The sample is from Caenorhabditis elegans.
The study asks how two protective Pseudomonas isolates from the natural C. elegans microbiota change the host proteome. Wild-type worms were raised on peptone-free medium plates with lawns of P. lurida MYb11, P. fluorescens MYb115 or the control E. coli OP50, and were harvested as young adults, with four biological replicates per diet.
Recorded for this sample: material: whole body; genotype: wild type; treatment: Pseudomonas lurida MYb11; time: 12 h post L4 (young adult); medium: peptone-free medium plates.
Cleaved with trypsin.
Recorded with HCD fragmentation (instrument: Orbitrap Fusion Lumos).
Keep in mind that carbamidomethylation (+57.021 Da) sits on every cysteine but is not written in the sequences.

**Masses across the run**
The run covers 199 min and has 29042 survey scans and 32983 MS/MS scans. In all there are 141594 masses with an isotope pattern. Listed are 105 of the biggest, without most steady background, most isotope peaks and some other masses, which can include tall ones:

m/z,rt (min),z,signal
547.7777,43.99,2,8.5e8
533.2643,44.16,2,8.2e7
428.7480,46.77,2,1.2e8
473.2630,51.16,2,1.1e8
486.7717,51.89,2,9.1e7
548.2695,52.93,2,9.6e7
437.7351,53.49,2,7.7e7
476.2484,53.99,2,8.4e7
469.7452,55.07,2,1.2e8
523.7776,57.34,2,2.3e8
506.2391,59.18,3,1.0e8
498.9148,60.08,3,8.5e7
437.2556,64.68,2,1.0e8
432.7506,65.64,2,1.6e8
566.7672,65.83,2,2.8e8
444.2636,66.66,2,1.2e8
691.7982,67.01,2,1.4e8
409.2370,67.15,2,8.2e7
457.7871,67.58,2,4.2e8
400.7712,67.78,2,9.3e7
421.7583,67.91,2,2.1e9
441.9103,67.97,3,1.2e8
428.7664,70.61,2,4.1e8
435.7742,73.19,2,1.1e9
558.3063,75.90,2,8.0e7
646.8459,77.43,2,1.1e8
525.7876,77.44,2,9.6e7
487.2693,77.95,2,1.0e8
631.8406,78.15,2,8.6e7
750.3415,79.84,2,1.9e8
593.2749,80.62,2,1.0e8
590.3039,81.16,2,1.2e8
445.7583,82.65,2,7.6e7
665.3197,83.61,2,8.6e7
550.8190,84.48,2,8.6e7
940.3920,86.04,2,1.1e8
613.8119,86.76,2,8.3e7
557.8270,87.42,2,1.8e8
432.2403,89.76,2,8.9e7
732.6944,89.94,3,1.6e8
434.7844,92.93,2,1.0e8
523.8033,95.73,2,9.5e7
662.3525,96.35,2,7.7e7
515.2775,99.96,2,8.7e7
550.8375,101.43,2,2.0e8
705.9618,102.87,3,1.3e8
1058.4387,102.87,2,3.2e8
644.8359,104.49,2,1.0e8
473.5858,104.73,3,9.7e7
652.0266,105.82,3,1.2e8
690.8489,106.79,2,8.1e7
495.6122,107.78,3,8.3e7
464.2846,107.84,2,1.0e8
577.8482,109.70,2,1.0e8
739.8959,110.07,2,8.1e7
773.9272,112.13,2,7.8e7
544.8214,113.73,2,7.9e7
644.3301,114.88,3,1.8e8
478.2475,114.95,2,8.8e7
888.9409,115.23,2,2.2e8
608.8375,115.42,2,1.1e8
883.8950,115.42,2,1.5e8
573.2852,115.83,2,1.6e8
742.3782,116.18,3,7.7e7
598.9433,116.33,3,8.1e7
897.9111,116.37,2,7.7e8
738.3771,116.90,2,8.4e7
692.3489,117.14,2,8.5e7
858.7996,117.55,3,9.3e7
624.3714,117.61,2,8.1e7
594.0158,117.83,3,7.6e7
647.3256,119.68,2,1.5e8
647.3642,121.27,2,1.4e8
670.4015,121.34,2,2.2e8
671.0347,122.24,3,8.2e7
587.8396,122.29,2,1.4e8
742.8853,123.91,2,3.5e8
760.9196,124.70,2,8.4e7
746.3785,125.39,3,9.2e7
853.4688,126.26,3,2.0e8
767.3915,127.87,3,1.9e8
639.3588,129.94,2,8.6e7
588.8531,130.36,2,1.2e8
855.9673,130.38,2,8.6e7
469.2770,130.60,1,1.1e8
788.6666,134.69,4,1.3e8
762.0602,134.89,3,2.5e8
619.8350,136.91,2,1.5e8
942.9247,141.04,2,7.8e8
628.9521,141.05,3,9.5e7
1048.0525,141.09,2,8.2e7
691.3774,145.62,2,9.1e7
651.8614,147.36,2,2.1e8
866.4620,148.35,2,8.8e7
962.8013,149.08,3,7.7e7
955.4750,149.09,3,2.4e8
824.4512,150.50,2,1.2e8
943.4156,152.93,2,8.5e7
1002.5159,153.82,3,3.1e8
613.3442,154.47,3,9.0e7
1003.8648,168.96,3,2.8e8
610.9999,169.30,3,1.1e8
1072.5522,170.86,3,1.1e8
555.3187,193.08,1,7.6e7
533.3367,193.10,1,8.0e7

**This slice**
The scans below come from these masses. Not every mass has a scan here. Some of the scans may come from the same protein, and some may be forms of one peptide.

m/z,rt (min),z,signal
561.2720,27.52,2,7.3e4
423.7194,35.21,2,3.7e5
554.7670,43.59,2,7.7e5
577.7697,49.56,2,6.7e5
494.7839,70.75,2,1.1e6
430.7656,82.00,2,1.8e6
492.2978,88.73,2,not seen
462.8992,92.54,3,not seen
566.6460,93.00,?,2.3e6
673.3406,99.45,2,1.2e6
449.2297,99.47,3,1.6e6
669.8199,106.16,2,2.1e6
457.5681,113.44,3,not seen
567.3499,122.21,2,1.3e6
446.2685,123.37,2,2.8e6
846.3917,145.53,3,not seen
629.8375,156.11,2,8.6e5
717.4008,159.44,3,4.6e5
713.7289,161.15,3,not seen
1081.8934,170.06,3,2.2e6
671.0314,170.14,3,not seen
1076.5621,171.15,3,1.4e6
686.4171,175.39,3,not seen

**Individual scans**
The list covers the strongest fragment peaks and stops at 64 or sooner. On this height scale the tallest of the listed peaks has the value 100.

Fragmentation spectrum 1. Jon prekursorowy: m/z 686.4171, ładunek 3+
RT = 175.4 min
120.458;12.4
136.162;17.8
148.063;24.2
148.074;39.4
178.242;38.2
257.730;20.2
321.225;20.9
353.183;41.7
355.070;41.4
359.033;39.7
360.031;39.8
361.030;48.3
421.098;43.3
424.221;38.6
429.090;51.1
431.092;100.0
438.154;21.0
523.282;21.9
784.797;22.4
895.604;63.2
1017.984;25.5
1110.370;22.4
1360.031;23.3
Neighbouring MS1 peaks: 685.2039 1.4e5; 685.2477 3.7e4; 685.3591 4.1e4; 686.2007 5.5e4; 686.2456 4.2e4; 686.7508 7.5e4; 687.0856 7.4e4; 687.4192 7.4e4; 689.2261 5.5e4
Ranked matches:
1. [-17.0265]-QIQAVLDANLLPVLINVLK: about even, 60%
From: Importin subunit alpha-2 (ima-2, P91276), if the peptide is right
Peak identities:
895.604 y8
353.183 b3
424.221 b4
523.282 b5

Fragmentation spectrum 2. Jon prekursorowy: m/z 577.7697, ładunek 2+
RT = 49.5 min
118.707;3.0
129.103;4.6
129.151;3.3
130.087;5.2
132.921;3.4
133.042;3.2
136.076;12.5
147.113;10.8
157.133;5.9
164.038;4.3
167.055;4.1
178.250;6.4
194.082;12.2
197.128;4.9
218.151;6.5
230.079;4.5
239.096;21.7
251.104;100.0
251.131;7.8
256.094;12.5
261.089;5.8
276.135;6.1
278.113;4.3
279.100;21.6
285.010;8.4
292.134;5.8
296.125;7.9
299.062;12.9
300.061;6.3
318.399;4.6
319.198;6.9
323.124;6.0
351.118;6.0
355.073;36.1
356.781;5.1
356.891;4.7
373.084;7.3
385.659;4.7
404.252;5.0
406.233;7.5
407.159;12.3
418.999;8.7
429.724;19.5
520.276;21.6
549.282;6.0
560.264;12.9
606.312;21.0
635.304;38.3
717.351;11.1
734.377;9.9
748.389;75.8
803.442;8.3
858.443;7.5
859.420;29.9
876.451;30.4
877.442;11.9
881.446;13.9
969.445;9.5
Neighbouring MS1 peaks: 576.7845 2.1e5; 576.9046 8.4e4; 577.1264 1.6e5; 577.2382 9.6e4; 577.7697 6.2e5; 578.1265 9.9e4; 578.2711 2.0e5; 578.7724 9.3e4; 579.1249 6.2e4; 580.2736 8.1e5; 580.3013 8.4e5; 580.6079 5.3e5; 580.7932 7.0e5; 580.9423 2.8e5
Ranked matches:
1. DYQLDNSTAK: almost certain, 99%
From: Clustered mitochondria protein homolog (clu-1, P34466)
Peak identities:
251.104 a2
748.389 y7
635.304 y6
876.451 y8
859.420 y8-NH3
279.100 b2
520.276 y5
429.724 y8-H2O++
136.076 immonium Y
407.159 b3
147.113 y1
406.233 y4
858.443 y8-H2O
319.198 y3
218.151 y2
261.089 b2-H2O
130.087 y1-NH3
129.103 y1-H2O
230.079 internal DN

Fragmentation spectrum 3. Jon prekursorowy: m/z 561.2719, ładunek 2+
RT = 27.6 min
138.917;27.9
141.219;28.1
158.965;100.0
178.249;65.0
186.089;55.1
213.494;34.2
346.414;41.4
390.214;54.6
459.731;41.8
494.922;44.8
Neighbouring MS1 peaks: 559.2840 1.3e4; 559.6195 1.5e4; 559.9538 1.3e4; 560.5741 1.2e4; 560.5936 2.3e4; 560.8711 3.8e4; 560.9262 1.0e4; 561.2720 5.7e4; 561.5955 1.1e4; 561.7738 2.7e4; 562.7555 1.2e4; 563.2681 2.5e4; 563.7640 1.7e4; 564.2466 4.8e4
Ranked matches:
1. GQQAM[+15.9949]SIGASR: about even, 60%
From: Clustered mitochondria protein homolog (clu-1, P34466), if the peptide is right
Peak identities:
186.089 b2
390.214 y4
459.731 y9-H2O++

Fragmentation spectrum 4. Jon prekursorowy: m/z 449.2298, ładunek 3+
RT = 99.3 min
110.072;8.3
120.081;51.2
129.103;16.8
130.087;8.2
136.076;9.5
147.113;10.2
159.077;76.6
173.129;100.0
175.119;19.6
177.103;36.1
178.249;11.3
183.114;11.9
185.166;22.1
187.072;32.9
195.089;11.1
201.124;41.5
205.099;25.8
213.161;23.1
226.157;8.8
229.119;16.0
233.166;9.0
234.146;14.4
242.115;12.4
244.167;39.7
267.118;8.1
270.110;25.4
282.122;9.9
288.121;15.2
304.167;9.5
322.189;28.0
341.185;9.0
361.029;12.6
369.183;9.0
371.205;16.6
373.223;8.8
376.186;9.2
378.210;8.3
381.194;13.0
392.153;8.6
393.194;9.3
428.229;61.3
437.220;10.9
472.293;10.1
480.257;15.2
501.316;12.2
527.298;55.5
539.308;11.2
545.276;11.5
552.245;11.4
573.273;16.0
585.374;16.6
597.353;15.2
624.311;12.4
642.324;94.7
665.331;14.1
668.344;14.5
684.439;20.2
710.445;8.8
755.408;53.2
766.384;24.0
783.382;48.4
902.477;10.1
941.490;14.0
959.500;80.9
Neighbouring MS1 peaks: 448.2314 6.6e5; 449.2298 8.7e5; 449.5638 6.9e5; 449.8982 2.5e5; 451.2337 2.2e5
Ranked matches:
1. DATVGFLDVGHSK: almost certain, 99%
From: Cytochrome b5 heme-binding domain-containing protein (cytb-5.2, O01816)
Peak identities:
173.129 internal TV-CO
642.324 y6
959.500 y9
159.077 a2
428.229 y4
527.298 y5
755.408 y7
120.081 immonium F
201.124 internal TV
177.103 y3-H2O++
187.072 b2
205.099 internal GF
270.110 b3-H2O
129.103 y1-H2O
371.205 y3
229.119 internal LD
573.273 b6-H2O
288.121 b3
480.257 y9++
234.146 y2
941.490 y9-H2O
624.311 y6-H2O
183.114 internal TV-H2O
195.089 internal GH
147.113 y1
902.477 y8
282.122 internal GHS
304.167 internal VGF
376.186 internal FLD
369.183 b4-H2O
378.210 y7++
110.072 immonium H
130.087 y1-NH3
Probably mixed in: VLVLVPTR (2+, m/z 448.80): y1 175.119, b2 213.161, y3 373.223, y4 472.293, y5 585.374, y6 684.439

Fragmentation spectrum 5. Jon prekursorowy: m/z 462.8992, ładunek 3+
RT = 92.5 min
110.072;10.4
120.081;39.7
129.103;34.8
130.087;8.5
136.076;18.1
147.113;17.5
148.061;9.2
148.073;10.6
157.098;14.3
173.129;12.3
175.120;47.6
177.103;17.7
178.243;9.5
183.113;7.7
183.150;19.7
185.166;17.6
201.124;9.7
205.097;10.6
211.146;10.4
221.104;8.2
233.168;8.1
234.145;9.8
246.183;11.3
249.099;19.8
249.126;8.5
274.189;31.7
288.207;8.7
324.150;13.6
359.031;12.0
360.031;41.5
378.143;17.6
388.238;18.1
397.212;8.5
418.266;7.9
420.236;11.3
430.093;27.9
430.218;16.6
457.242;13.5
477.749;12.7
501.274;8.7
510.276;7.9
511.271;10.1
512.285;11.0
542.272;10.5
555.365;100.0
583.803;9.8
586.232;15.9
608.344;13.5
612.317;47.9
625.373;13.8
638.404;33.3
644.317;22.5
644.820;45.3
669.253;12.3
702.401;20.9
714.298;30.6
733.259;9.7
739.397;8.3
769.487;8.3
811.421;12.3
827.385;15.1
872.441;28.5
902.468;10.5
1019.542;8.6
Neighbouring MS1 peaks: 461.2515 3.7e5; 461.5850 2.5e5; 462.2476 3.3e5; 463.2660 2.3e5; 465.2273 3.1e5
Ranked matches:
1. VGFEDHM[+15.9949]PGLLR: almost certain, 99%
From: Clustered mitochondria protein homolog (clu-1, P34466)
Peak identities:
555.365 y5
612.317 y11-CH4SO++
175.120 y1
120.081 immonium F
129.103 a2
638.404 y6-CH4SO
644.317 y11++
702.401 y6
388.238 y7-CH4SO++
157.098 b2
477.749 y8++
420.236 y7++
542.272 y9++
110.072 immonium H
288.207 y2
1019.542 y9-CH4SO

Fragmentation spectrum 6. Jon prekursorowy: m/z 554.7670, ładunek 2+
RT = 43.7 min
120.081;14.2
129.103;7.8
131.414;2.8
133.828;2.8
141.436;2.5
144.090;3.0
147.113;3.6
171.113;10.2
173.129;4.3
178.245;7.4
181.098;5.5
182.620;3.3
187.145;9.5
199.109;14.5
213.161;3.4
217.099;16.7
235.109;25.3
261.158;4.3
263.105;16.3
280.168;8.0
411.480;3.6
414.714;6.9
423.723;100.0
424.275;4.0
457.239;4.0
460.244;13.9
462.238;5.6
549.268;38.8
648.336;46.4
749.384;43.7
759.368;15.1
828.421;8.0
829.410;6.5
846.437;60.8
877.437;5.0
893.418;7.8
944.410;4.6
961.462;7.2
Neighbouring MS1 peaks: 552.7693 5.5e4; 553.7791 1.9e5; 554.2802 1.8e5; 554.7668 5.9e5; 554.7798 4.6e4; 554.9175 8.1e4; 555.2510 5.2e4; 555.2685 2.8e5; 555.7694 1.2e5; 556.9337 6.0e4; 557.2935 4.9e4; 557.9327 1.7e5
Ranked matches:
1. FDPTVSNSNK: almost certain, 99%
From: Clustered mitochondria protein homolog (clu-1, P34466)
Peak identities:
423.723 y8++
846.437 y8
648.336 y6
749.384 y7
549.268 y5
235.109 a2
263.105 b2
199.109 internal PT
120.081 immonium F
171.113 internal PT-CO
828.421 y8-H2O
129.103 y1-H2O
961.462 y9
414.714 y8-H2O++
829.410 y8-NH3
462.238 y4
181.098 internal PT-H2O
944.410 b9-H2O
261.158 y2
147.113 y1

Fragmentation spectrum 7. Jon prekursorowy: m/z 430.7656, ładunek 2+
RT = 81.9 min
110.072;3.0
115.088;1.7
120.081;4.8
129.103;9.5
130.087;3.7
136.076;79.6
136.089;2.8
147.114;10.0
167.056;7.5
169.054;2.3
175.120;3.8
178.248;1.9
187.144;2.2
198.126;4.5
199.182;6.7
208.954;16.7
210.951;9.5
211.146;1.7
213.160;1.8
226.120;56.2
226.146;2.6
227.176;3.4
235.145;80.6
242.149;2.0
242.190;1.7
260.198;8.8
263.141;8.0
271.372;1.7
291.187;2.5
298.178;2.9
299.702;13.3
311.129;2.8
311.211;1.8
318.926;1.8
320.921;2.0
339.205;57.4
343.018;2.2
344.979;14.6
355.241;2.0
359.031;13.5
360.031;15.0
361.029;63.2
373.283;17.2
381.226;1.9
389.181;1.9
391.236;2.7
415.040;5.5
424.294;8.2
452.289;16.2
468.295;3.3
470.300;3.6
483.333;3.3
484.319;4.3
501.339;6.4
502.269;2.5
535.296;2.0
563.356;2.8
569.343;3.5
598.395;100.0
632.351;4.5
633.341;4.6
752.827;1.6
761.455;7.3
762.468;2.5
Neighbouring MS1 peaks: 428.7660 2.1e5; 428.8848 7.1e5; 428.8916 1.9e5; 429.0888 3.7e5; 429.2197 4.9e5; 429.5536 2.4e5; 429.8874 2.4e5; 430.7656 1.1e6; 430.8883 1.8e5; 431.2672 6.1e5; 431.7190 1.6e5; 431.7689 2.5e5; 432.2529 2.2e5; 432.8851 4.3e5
Ranked matches:
1. VYPQILK: almost certain, 99%
From: Clustered mitochondria protein homolog (clu-1, P34466)
Peak identities:
598.395 y5
235.145 a2
136.076 immonium Y
339.205 internal PQI
226.120 internal PQ
373.283 y3
452.289 internal PQIL
299.702 y5++
147.114 y1
129.103 y1-H2O
260.198 y2
263.141 b2
761.455 y6
199.182 internal IL-CO
501.339 y4
198.126 internal PQ-CO
484.319 y4-NH3
130.087 y1-NH3
227.176 internal IL
483.333 y4-H2O
291.187 y5-NH3++
502.269 internal YPQI
242.149 internal QI

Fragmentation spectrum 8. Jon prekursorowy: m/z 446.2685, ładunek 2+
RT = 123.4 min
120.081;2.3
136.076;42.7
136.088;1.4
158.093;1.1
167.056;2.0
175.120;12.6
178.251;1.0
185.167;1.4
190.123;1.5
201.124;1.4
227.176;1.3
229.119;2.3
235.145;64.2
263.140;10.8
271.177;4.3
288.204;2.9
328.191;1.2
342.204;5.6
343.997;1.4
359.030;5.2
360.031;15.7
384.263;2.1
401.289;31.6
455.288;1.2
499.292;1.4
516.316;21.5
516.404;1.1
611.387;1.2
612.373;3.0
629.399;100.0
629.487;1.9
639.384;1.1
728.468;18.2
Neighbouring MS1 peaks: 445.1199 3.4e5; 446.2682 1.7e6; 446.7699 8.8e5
Ranked matches:
1. YVLDLLR: almost certain, 99%
From: Clustered mitochondria protein homolog (clu-1, P34466)
Peak identities:
629.399 y5
235.145 a2
136.076 immonium Y
401.289 y3
516.316 y4
728.468 y6
175.120 y1
263.140 b2
342.204 internal LDL
271.177 y2-NH3
612.373 y5-NH3
288.204 y2
229.119 internal LD
384.263 y3-NH3
499.292 y4-NH3
201.124 internal LD-CO
227.176 internal LL
455.288 internal LDLL
611.387 y5-H2O
158.093 y1-NH3

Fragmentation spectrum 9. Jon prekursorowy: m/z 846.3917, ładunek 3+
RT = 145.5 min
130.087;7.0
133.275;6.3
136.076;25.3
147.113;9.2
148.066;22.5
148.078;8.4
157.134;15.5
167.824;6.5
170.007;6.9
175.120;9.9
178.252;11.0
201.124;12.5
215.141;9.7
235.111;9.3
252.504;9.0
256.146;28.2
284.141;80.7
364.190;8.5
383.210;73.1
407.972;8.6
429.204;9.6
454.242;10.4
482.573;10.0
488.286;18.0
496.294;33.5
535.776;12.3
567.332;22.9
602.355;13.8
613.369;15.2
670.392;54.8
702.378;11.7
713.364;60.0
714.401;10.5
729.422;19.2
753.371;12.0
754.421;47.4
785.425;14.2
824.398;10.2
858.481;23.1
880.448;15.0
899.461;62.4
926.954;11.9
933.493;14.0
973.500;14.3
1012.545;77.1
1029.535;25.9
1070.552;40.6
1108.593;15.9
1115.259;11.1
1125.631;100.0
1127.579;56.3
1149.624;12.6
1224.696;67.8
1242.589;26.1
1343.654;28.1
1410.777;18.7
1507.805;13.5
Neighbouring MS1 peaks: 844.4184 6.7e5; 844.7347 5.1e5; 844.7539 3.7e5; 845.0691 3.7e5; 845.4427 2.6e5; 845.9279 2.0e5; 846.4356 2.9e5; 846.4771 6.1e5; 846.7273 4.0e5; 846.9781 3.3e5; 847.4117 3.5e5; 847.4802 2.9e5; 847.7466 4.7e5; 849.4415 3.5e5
Ranked matches:
1. QDACWAVSYLTDGPDEQIELAR: highly likely, 90%
From: Importin subunit alpha-2 (ima-2, P91276)
Peak identities:
1127.579 y10
1070.552 y9
1343.654 y12
1242.589 y11
136.076 immonium Y
858.481 y7
729.422 y6
488.286 y4
973.500 y8
535.776 y9++
175.120 y1

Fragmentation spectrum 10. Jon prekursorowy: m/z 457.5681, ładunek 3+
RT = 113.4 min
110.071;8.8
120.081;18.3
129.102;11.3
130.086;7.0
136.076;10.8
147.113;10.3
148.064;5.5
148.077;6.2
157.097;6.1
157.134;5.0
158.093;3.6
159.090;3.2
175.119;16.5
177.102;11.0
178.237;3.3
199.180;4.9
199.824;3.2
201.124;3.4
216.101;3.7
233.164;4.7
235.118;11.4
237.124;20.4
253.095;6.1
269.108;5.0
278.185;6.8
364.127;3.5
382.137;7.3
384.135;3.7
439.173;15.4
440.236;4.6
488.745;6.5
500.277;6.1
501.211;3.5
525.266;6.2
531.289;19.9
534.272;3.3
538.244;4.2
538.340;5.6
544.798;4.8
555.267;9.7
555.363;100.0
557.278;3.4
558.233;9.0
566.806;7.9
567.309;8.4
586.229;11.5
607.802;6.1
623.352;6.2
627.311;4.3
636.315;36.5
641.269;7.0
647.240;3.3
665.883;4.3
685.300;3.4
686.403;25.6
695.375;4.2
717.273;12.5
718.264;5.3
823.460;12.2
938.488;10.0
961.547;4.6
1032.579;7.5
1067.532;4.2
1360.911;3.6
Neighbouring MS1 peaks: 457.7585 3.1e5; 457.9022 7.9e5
Against scan 5, the neutral mass is about 15.99 Da lighter. Recurring here: scan 5's b2, y1 and y5. Shifted by that mass, divided by the ion's charge: that scan's y6 to 686.403, y9++ to 534.272, y11++ to 636.315.
Ranked matches:
1. VGFEDHMPGLLR: almost certain, 99%
From: Clustered mitochondria protein homolog (clu-1, P34466)
Peak identities:
555.363 y5
636.315 y11++
686.403 y6
120.081 immonium F
175.119 y1
823.460 y7
129.102 a2
938.488 y8
110.071 immonium H
382.137 internal EDH
278.185 y5++
525.266 y9-H2O++
607.802 y10++
253.095 internal DH
157.097 b2
538.340 y5-NH3
269.108 internal HM
627.311 y11-H2O++
1067.532 y9
384.135 internal DHM
158.093 y1-NH3
364.127 internal EDH-H2O
685.300 b6
534.272 y9++

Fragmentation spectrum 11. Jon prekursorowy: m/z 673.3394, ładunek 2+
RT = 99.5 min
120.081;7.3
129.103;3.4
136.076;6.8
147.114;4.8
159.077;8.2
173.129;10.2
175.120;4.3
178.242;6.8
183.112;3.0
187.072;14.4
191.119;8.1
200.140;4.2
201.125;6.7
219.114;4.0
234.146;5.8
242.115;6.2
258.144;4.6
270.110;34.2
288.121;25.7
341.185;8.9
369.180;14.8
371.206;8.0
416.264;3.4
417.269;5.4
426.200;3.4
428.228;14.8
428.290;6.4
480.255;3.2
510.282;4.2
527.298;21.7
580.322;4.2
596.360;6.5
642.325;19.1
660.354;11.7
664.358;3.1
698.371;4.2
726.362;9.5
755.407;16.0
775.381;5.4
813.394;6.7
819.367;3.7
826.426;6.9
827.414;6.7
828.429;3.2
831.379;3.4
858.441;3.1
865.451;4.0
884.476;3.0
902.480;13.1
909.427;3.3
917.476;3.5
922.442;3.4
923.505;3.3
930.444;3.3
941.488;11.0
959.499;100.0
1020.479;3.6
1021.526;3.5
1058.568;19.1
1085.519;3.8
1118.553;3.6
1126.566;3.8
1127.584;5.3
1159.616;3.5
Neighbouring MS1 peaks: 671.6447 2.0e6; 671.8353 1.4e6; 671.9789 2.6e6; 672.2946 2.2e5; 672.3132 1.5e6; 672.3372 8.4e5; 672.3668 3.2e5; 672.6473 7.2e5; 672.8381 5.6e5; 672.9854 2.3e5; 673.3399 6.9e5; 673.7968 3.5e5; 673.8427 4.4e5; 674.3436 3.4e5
Same neutral mass as scan 4, at another charge and at about the same time. Shared peaks include scan 4's y3, y4, y5, y6, y7, y8, y9 and y9++.
Ranked matches:
1. DATVGFLDVGHSK: almost certain, 99%
From: Cytochrome b5 heme-binding domain-containing protein (cytb-5.2, O01816)
Peak identities:
959.499 y9
270.110 b3-H2O
288.121 b3
527.298 y5
1058.568 y10
642.325 y6
755.407 y7
428.228 y4
369.180 b4-H2O
187.072 b2
902.480 y8
941.488 y9-H2O
173.129 internal TV-CO
159.077 a2
371.206 y3
120.081 immonium F
201.125 internal TV
234.146 y2
147.114 y1
258.144 internal TVG
1159.616 y11
129.103 y1-H2O
426.200 b5-H2O
480.255 y9++
884.476 y8-H2O
183.112 internal TV-H2O

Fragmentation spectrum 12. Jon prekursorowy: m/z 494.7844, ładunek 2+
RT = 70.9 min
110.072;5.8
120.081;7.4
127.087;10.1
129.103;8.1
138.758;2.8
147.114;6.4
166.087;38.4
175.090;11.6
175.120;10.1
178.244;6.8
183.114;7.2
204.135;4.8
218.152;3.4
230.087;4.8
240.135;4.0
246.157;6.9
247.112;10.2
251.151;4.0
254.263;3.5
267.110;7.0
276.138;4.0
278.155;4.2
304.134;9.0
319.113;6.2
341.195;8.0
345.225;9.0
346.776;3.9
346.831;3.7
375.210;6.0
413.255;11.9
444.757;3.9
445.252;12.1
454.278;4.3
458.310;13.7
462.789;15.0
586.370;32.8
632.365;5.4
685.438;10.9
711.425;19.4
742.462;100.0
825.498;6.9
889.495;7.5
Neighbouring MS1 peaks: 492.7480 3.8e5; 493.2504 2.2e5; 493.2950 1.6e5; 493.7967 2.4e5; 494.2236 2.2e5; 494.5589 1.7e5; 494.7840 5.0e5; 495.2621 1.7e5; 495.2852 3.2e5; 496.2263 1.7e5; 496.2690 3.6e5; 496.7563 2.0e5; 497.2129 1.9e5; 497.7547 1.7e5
Ranked matches:
1. VM[+15.9949]GVQLVAR: almost certain, 99%
From: Clustered mitochondria protein homolog (clu-1, P34466)
Peak identities:
742.462 y7
586.370 y5
462.789 precursor-CH4SO++
458.310 y4
445.252 y8++
413.255 y8-CH4SO++
685.438 y6
247.112 b2
175.120 y1
304.134 b3
345.225 y3
889.495 y8
183.114 b2-CH4SO
825.498 y8-CH4SO
246.157 y2
240.135 b3-CH4SO
276.138 a3

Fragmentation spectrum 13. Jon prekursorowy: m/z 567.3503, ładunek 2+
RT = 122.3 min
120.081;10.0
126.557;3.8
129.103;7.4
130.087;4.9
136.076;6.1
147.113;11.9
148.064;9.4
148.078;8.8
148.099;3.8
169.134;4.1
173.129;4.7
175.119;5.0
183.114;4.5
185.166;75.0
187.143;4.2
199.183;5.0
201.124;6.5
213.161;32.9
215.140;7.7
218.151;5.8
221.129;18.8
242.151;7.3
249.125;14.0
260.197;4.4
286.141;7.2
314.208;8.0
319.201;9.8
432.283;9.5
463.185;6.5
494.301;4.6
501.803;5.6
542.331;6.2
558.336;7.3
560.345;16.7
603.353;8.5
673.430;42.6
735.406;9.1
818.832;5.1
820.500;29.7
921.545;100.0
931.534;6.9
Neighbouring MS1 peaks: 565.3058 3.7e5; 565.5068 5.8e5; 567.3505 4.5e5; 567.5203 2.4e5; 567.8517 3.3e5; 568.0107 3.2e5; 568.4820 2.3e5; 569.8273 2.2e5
Ranked matches:
1. LVTFIQLTAK: almost certain, 99%
From: Clustered mitochondria protein homolog (clu-1, P34466)
Peak identities:
921.545 y8
185.166 a2
673.430 y6
213.161 b2
820.500 y7
221.129 internal TF-CO
560.345 y5
249.125 internal TF
147.113 y1
120.081 immonium F
319.201 y3
432.283 y4
314.208 b3
215.140 internal LT
129.103 y1-H2O
242.151 internal IQ
201.124 y2-NH3
542.331 y5-H2O
218.151 y2
501.803 y9-H2O++
130.087 y1-NH3
187.143 internal LT-CO

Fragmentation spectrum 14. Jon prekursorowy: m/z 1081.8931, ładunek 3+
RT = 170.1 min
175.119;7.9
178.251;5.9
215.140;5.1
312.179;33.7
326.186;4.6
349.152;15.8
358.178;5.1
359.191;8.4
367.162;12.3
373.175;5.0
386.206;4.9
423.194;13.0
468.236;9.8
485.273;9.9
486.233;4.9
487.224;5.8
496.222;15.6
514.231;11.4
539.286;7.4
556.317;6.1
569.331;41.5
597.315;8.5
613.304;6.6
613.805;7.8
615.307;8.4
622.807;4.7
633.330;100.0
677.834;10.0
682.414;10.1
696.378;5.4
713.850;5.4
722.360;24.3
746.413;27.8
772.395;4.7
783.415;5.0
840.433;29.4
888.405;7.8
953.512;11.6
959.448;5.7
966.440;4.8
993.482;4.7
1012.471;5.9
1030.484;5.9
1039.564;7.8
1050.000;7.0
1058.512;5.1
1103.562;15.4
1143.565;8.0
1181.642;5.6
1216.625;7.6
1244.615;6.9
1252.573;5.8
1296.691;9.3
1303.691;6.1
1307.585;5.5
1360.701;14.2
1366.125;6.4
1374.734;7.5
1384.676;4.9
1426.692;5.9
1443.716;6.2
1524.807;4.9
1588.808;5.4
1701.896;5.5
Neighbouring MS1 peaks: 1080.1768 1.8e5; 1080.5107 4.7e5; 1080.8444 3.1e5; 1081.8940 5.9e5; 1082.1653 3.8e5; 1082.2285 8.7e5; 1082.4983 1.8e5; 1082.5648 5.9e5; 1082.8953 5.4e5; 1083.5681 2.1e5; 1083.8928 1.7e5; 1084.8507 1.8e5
Ranked matches:
1. TLGNVATGNDSLTQAVIDLGSLDEILPLM[+15.9949]EK: almost certain, 99%
From: Importin subunit alpha-2 (ima-2, P91276)
Peak identities:
633.330 y5
569.331 y5-CH4SO
746.413 y6
1103.562 y9
1360.701 y12
423.194 y3
682.414 y6-CH4SO
485.273 b5
615.307 y5-H2O
359.191 y3-CH4SO
1143.565 b12
1039.564 y9-CH4SO
1216.625 a13
539.286 b6-NH3
1244.615 b13
1443.716 b15
556.317 b6
1303.691 y11
1012.471 b11-H2O
1030.484 b11
1426.692 b15-NH3
487.224 internal PLM[+15.9949]E
1701.896 y15
1588.808 y14
696.378 b8-H2O
358.178 internal PLM[+15.9949]
215.140 b2
373.175 internal DLGS
386.206 b4

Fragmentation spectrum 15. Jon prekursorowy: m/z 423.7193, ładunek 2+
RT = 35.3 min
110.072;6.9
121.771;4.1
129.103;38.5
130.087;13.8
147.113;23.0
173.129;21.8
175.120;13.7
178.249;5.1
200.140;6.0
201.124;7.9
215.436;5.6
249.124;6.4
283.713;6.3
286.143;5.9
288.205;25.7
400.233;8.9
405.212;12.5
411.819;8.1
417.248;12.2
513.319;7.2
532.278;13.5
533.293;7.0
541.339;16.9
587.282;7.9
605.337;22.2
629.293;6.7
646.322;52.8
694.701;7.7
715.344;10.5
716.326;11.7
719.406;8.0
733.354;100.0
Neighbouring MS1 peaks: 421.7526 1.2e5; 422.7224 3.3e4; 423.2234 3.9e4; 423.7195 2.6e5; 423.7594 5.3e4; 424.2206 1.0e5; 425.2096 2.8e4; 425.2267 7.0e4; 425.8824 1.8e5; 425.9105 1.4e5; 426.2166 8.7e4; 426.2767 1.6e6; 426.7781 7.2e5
Ranked matches:
1. LSNDEIR: almost certain, 98%
From: Importin subunit alpha-2 (ima-2, P91276)
Peak identities:
733.354 y6
646.322 y5
288.205 y2
173.129 a2
175.120 y1
532.278 y4
417.248 y3
716.326 y6-NH3
715.344 y6-H2O
201.124 b2
629.293 y5-NH3

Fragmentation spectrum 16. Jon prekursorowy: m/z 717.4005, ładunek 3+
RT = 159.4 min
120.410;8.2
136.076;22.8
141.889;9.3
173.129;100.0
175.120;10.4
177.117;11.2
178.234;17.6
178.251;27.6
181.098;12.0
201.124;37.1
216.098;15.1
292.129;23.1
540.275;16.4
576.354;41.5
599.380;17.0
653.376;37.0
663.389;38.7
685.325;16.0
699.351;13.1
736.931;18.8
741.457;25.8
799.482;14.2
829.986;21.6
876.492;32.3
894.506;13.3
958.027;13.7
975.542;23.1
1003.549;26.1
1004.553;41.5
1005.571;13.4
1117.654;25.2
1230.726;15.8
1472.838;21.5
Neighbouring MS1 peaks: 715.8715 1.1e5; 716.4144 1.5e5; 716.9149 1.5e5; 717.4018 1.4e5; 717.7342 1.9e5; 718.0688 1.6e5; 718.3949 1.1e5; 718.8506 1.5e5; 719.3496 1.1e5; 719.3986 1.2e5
Ranked matches:
1. TVYQSVIELLQNVSPGFKK: almost certain, 99%
From: Clustered mitochondria protein homolog (clu-1, P34466)
Peak identities:
173.129 a2
1004.553 y9
576.354 y5
663.389 y6
201.124 b2
876.492 y8
1117.654 y10
975.542 y17++
292.129 internal YQ
136.076 immonium Y
829.986 y15++
1472.838 y13
736.931 y13++
1230.726 y11
216.098 internal QS

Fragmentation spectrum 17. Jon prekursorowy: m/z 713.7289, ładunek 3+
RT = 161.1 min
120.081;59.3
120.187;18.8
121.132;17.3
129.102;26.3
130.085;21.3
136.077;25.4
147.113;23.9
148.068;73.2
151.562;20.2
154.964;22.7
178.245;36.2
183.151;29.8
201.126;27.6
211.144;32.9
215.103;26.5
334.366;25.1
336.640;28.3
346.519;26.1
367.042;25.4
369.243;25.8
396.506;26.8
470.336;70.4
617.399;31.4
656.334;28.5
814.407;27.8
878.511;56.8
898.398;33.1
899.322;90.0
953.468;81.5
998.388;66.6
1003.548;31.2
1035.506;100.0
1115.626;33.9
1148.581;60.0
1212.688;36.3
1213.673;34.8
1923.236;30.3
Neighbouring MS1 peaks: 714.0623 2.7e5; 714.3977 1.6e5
Ranked matches:
1. KTSIFVEDDIINFFPIIK: highly likely, 90%
From: Clustered mitochondria protein homolog (clu-1, P34466)
Peak identities:
1035.506 b9
470.336 y4
1148.581 b10
120.081 immonium F
878.511 y7
617.399 y5
129.102 y1-H2O
147.113 y1
130.085 y1-NH3

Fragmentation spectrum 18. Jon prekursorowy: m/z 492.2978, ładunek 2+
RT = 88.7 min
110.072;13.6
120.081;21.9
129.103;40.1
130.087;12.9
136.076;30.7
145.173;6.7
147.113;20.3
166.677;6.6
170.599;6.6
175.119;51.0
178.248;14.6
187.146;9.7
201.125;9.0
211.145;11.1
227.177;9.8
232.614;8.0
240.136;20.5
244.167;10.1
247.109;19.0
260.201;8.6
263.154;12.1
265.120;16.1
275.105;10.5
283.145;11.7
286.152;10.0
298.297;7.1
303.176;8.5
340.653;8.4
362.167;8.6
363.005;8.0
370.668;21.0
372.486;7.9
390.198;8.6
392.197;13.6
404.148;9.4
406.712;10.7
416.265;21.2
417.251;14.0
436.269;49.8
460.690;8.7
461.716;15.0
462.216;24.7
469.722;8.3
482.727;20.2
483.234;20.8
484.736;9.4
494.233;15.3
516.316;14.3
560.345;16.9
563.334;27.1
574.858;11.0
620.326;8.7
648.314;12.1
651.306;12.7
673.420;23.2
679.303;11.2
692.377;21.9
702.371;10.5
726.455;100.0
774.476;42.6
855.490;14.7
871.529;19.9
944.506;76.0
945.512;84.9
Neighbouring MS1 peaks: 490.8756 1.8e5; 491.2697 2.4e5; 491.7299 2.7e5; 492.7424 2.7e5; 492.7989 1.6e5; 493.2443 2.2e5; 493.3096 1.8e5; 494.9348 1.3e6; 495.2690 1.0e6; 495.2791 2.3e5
Ranked matches:
1. KEPLDILR: more likely than not, 80%
From: Pre-mRNA-splicing factor CWC22 homolog (let-858, Q17336), if the peptide is right
Peak identities:
726.455 y6
175.119 y1
240.136 b2-H2O
855.490 y7
516.316 y4

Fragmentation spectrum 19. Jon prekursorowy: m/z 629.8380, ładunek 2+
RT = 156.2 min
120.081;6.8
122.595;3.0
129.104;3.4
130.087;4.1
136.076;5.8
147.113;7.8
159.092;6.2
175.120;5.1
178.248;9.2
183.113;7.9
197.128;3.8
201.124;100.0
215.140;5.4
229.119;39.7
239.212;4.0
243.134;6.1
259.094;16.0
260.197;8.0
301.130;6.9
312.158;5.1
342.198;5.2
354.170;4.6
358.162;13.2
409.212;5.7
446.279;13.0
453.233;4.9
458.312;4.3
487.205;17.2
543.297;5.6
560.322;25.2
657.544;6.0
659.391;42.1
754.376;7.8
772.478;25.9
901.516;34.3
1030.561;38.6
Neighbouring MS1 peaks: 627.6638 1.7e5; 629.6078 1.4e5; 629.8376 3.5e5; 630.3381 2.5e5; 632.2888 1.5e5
Ranked matches:
1. DLEEIVNWIK: almost certain, 99%
From: Probable urocanate hydratase (Y51H4A.7, Q9NAE2)
Peak identities:
201.124 a2
659.391 y5
229.119 b2
1030.561 y8
901.516 y7
772.478 y6
560.322 y4
487.205 b4
259.094 internal EE
358.162 b3
446.279 y3
260.197 y2
147.113 y1
301.130 internal NW
159.092 immonium W
243.134 internal LE
543.297 y4-NH3
215.140 internal LE-CO
130.087 y1-NH3
129.104 y1-H2O

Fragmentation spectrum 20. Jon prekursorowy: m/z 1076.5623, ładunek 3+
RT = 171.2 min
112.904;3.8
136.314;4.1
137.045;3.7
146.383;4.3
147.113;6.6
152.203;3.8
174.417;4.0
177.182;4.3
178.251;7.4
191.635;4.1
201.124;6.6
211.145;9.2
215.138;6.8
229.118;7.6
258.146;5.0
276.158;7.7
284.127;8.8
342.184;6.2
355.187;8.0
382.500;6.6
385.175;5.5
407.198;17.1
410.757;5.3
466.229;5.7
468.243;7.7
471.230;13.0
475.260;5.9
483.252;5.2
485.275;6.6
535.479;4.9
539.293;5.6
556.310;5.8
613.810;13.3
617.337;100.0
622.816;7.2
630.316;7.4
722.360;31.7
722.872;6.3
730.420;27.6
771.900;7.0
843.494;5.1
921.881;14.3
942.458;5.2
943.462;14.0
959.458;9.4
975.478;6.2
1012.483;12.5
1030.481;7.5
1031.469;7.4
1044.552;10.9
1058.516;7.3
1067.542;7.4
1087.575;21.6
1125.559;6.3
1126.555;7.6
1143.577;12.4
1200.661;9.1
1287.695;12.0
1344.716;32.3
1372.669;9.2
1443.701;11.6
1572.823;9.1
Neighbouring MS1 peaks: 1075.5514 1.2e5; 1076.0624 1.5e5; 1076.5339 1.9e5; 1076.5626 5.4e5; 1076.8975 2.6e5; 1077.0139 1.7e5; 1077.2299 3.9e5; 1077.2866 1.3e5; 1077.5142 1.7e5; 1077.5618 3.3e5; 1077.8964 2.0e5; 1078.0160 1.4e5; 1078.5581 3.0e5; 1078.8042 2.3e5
Relative to scan 14, the neutral mass is about 15.99 Da lighter. The peaks in common include that scan's b2, b5, b6, b11, b12 and b15. Shifted by that mass: that scan's y3 to 407.198, y5 to 617.337, y6 to 730.420, y9 to 1087.575, y11 to 1287.695.
Ranked matches:
1. TLGNVATGNDSLTQAVIDLGSLDEILPLMEK: almost certain, 99%
From: Importin subunit alpha-2 (ima-2, P91276)
Peak identities:
617.337 y5
1344.716 y12
730.420 y6
1087.575 y9
407.198 y3
943.462 b10
471.230 internal PLME
1012.483 b11-H2O
1143.577 b12
1287.695 y11
1443.701 b15
211.145 internal LP
1372.669 b14
1200.661 y10
1572.823 y14
276.158 y2
468.243 b5-NH3
1126.555 b12-NH3
229.118 internal ID
1030.481 b11
215.138 b2
147.113 y1
485.275 b5
201.124 internal SL
1125.559 b12-H2O
342.184 internal PLM
556.310 b6
539.293 b6-NH3
843.494 y7
258.146 y2-H2O

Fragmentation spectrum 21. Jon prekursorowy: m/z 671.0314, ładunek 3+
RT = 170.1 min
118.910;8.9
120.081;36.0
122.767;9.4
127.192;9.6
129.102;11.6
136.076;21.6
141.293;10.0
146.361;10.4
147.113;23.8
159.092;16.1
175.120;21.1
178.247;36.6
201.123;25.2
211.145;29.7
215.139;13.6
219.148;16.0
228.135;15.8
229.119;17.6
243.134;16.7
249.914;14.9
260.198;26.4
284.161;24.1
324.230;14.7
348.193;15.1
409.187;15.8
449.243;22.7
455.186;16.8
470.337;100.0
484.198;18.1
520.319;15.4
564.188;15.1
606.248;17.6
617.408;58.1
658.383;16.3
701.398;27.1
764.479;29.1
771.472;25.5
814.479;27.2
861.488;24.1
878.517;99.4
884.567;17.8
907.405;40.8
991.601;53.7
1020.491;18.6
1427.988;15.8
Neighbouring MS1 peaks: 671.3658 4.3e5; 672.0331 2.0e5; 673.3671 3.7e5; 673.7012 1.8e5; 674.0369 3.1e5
Against scan 17, this peptide measures about 128.09 Da lighter. Recurring here: scan 17's y1, y4, y5 and y7. Moved by the same mass: scan 17's b9 to 907.405 (b8 here), b10 to 1020.491 (b9 here).
Ranked matches:
1. TSIFVEDDIINFFPIIK: almost certain, 99%
From: Clustered mitochondria protein homolog (clu-1, P34466)
Peak identities:
470.337 y4
878.517 y7
617.408 y5
991.601 y8
907.405 b8
120.081 immonium F
211.145 internal PI
764.479 y6
260.198 y2
201.123 internal SI
861.488 y7-NH3
284.161 b3-H2O
147.113 y1
449.243 b4
1020.491 b9
229.119 internal VE
228.135 internal IN
409.187 internal NFF
348.193 internal SIF
324.230 internal PII
129.102 y1-H2O

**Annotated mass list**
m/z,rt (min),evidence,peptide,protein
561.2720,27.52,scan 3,GQQAM[+15.9949]SIGASR (uncertain),"clu-1, if the peptide is right"
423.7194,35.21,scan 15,LSNDEIR,ima-2
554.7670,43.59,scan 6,FDPTVSNSNK,clu-1
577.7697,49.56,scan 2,DYQLDNSTAK,clu-1
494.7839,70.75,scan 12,VM[+15.9949]GVQLVAR,clu-1
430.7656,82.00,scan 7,VYPQILK,clu-1
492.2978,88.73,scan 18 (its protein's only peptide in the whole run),KEPLDILR (uncertain),"let-858, if the peptide is right (rests on one peptide)"
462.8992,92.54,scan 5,VGFEDHM[+15.9949]PGLLR,clu-1
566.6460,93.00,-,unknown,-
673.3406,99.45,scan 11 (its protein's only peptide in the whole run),DATVGFLDVGHSK,cytb-5.2 (rests on one peptide)
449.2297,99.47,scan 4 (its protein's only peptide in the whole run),DATVGFLDVGHSK,cytb-5.2 (rests on one peptide)
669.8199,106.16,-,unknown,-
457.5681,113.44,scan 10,VGFEDHMPGLLR,clu-1
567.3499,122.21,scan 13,LVTFIQLTAK,clu-1
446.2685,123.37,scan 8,YVLDLLR,clu-1
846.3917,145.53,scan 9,QDACWAVSYLTDGPDEQIELAR,ima-2
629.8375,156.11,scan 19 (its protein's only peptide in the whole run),DLEEIVNWIK,Y51H4A.7 (rests on one peptide)
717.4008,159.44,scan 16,TVYQSVIELLQNVSPGFKK,clu-1
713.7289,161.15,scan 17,KTSIFVEDDIINFFPIIK,clu-1
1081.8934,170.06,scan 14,TLGNVATGNDSLTQAVIDLGSLDEILPLM[+15.9949]EK,ima-2
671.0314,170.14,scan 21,TSIFVEDDIINFFPIIK,clu-1
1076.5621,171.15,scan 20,TLGNVATGNDSLTQAVIDLGSLDEILPLMEK,ima-2
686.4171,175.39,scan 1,[-17.0265]-QIQAVLDANLLPVLINVLK (uncertain),"ima-2, if the peptide is right"

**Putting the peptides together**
- Scans 2, 5, 6, 7, 8, 10, 12, 13, 16, 17 and 21: 10 peptides of Clustered mitochondria protein homolog (clu-1, P34466). These scans cover residues 262-297, 343-354, 564-570, 617-626 and 902-938 of its 1247 residues. Scan 3 may belong here too.
- Scans 9, 14, 15 and 20: 3 peptides of Importin subunit alpha-2 (ima-2, P91276). These scans cover residues 88-94, 279-300 and 325-355 of its 531 residues. Scan 1 may belong here too.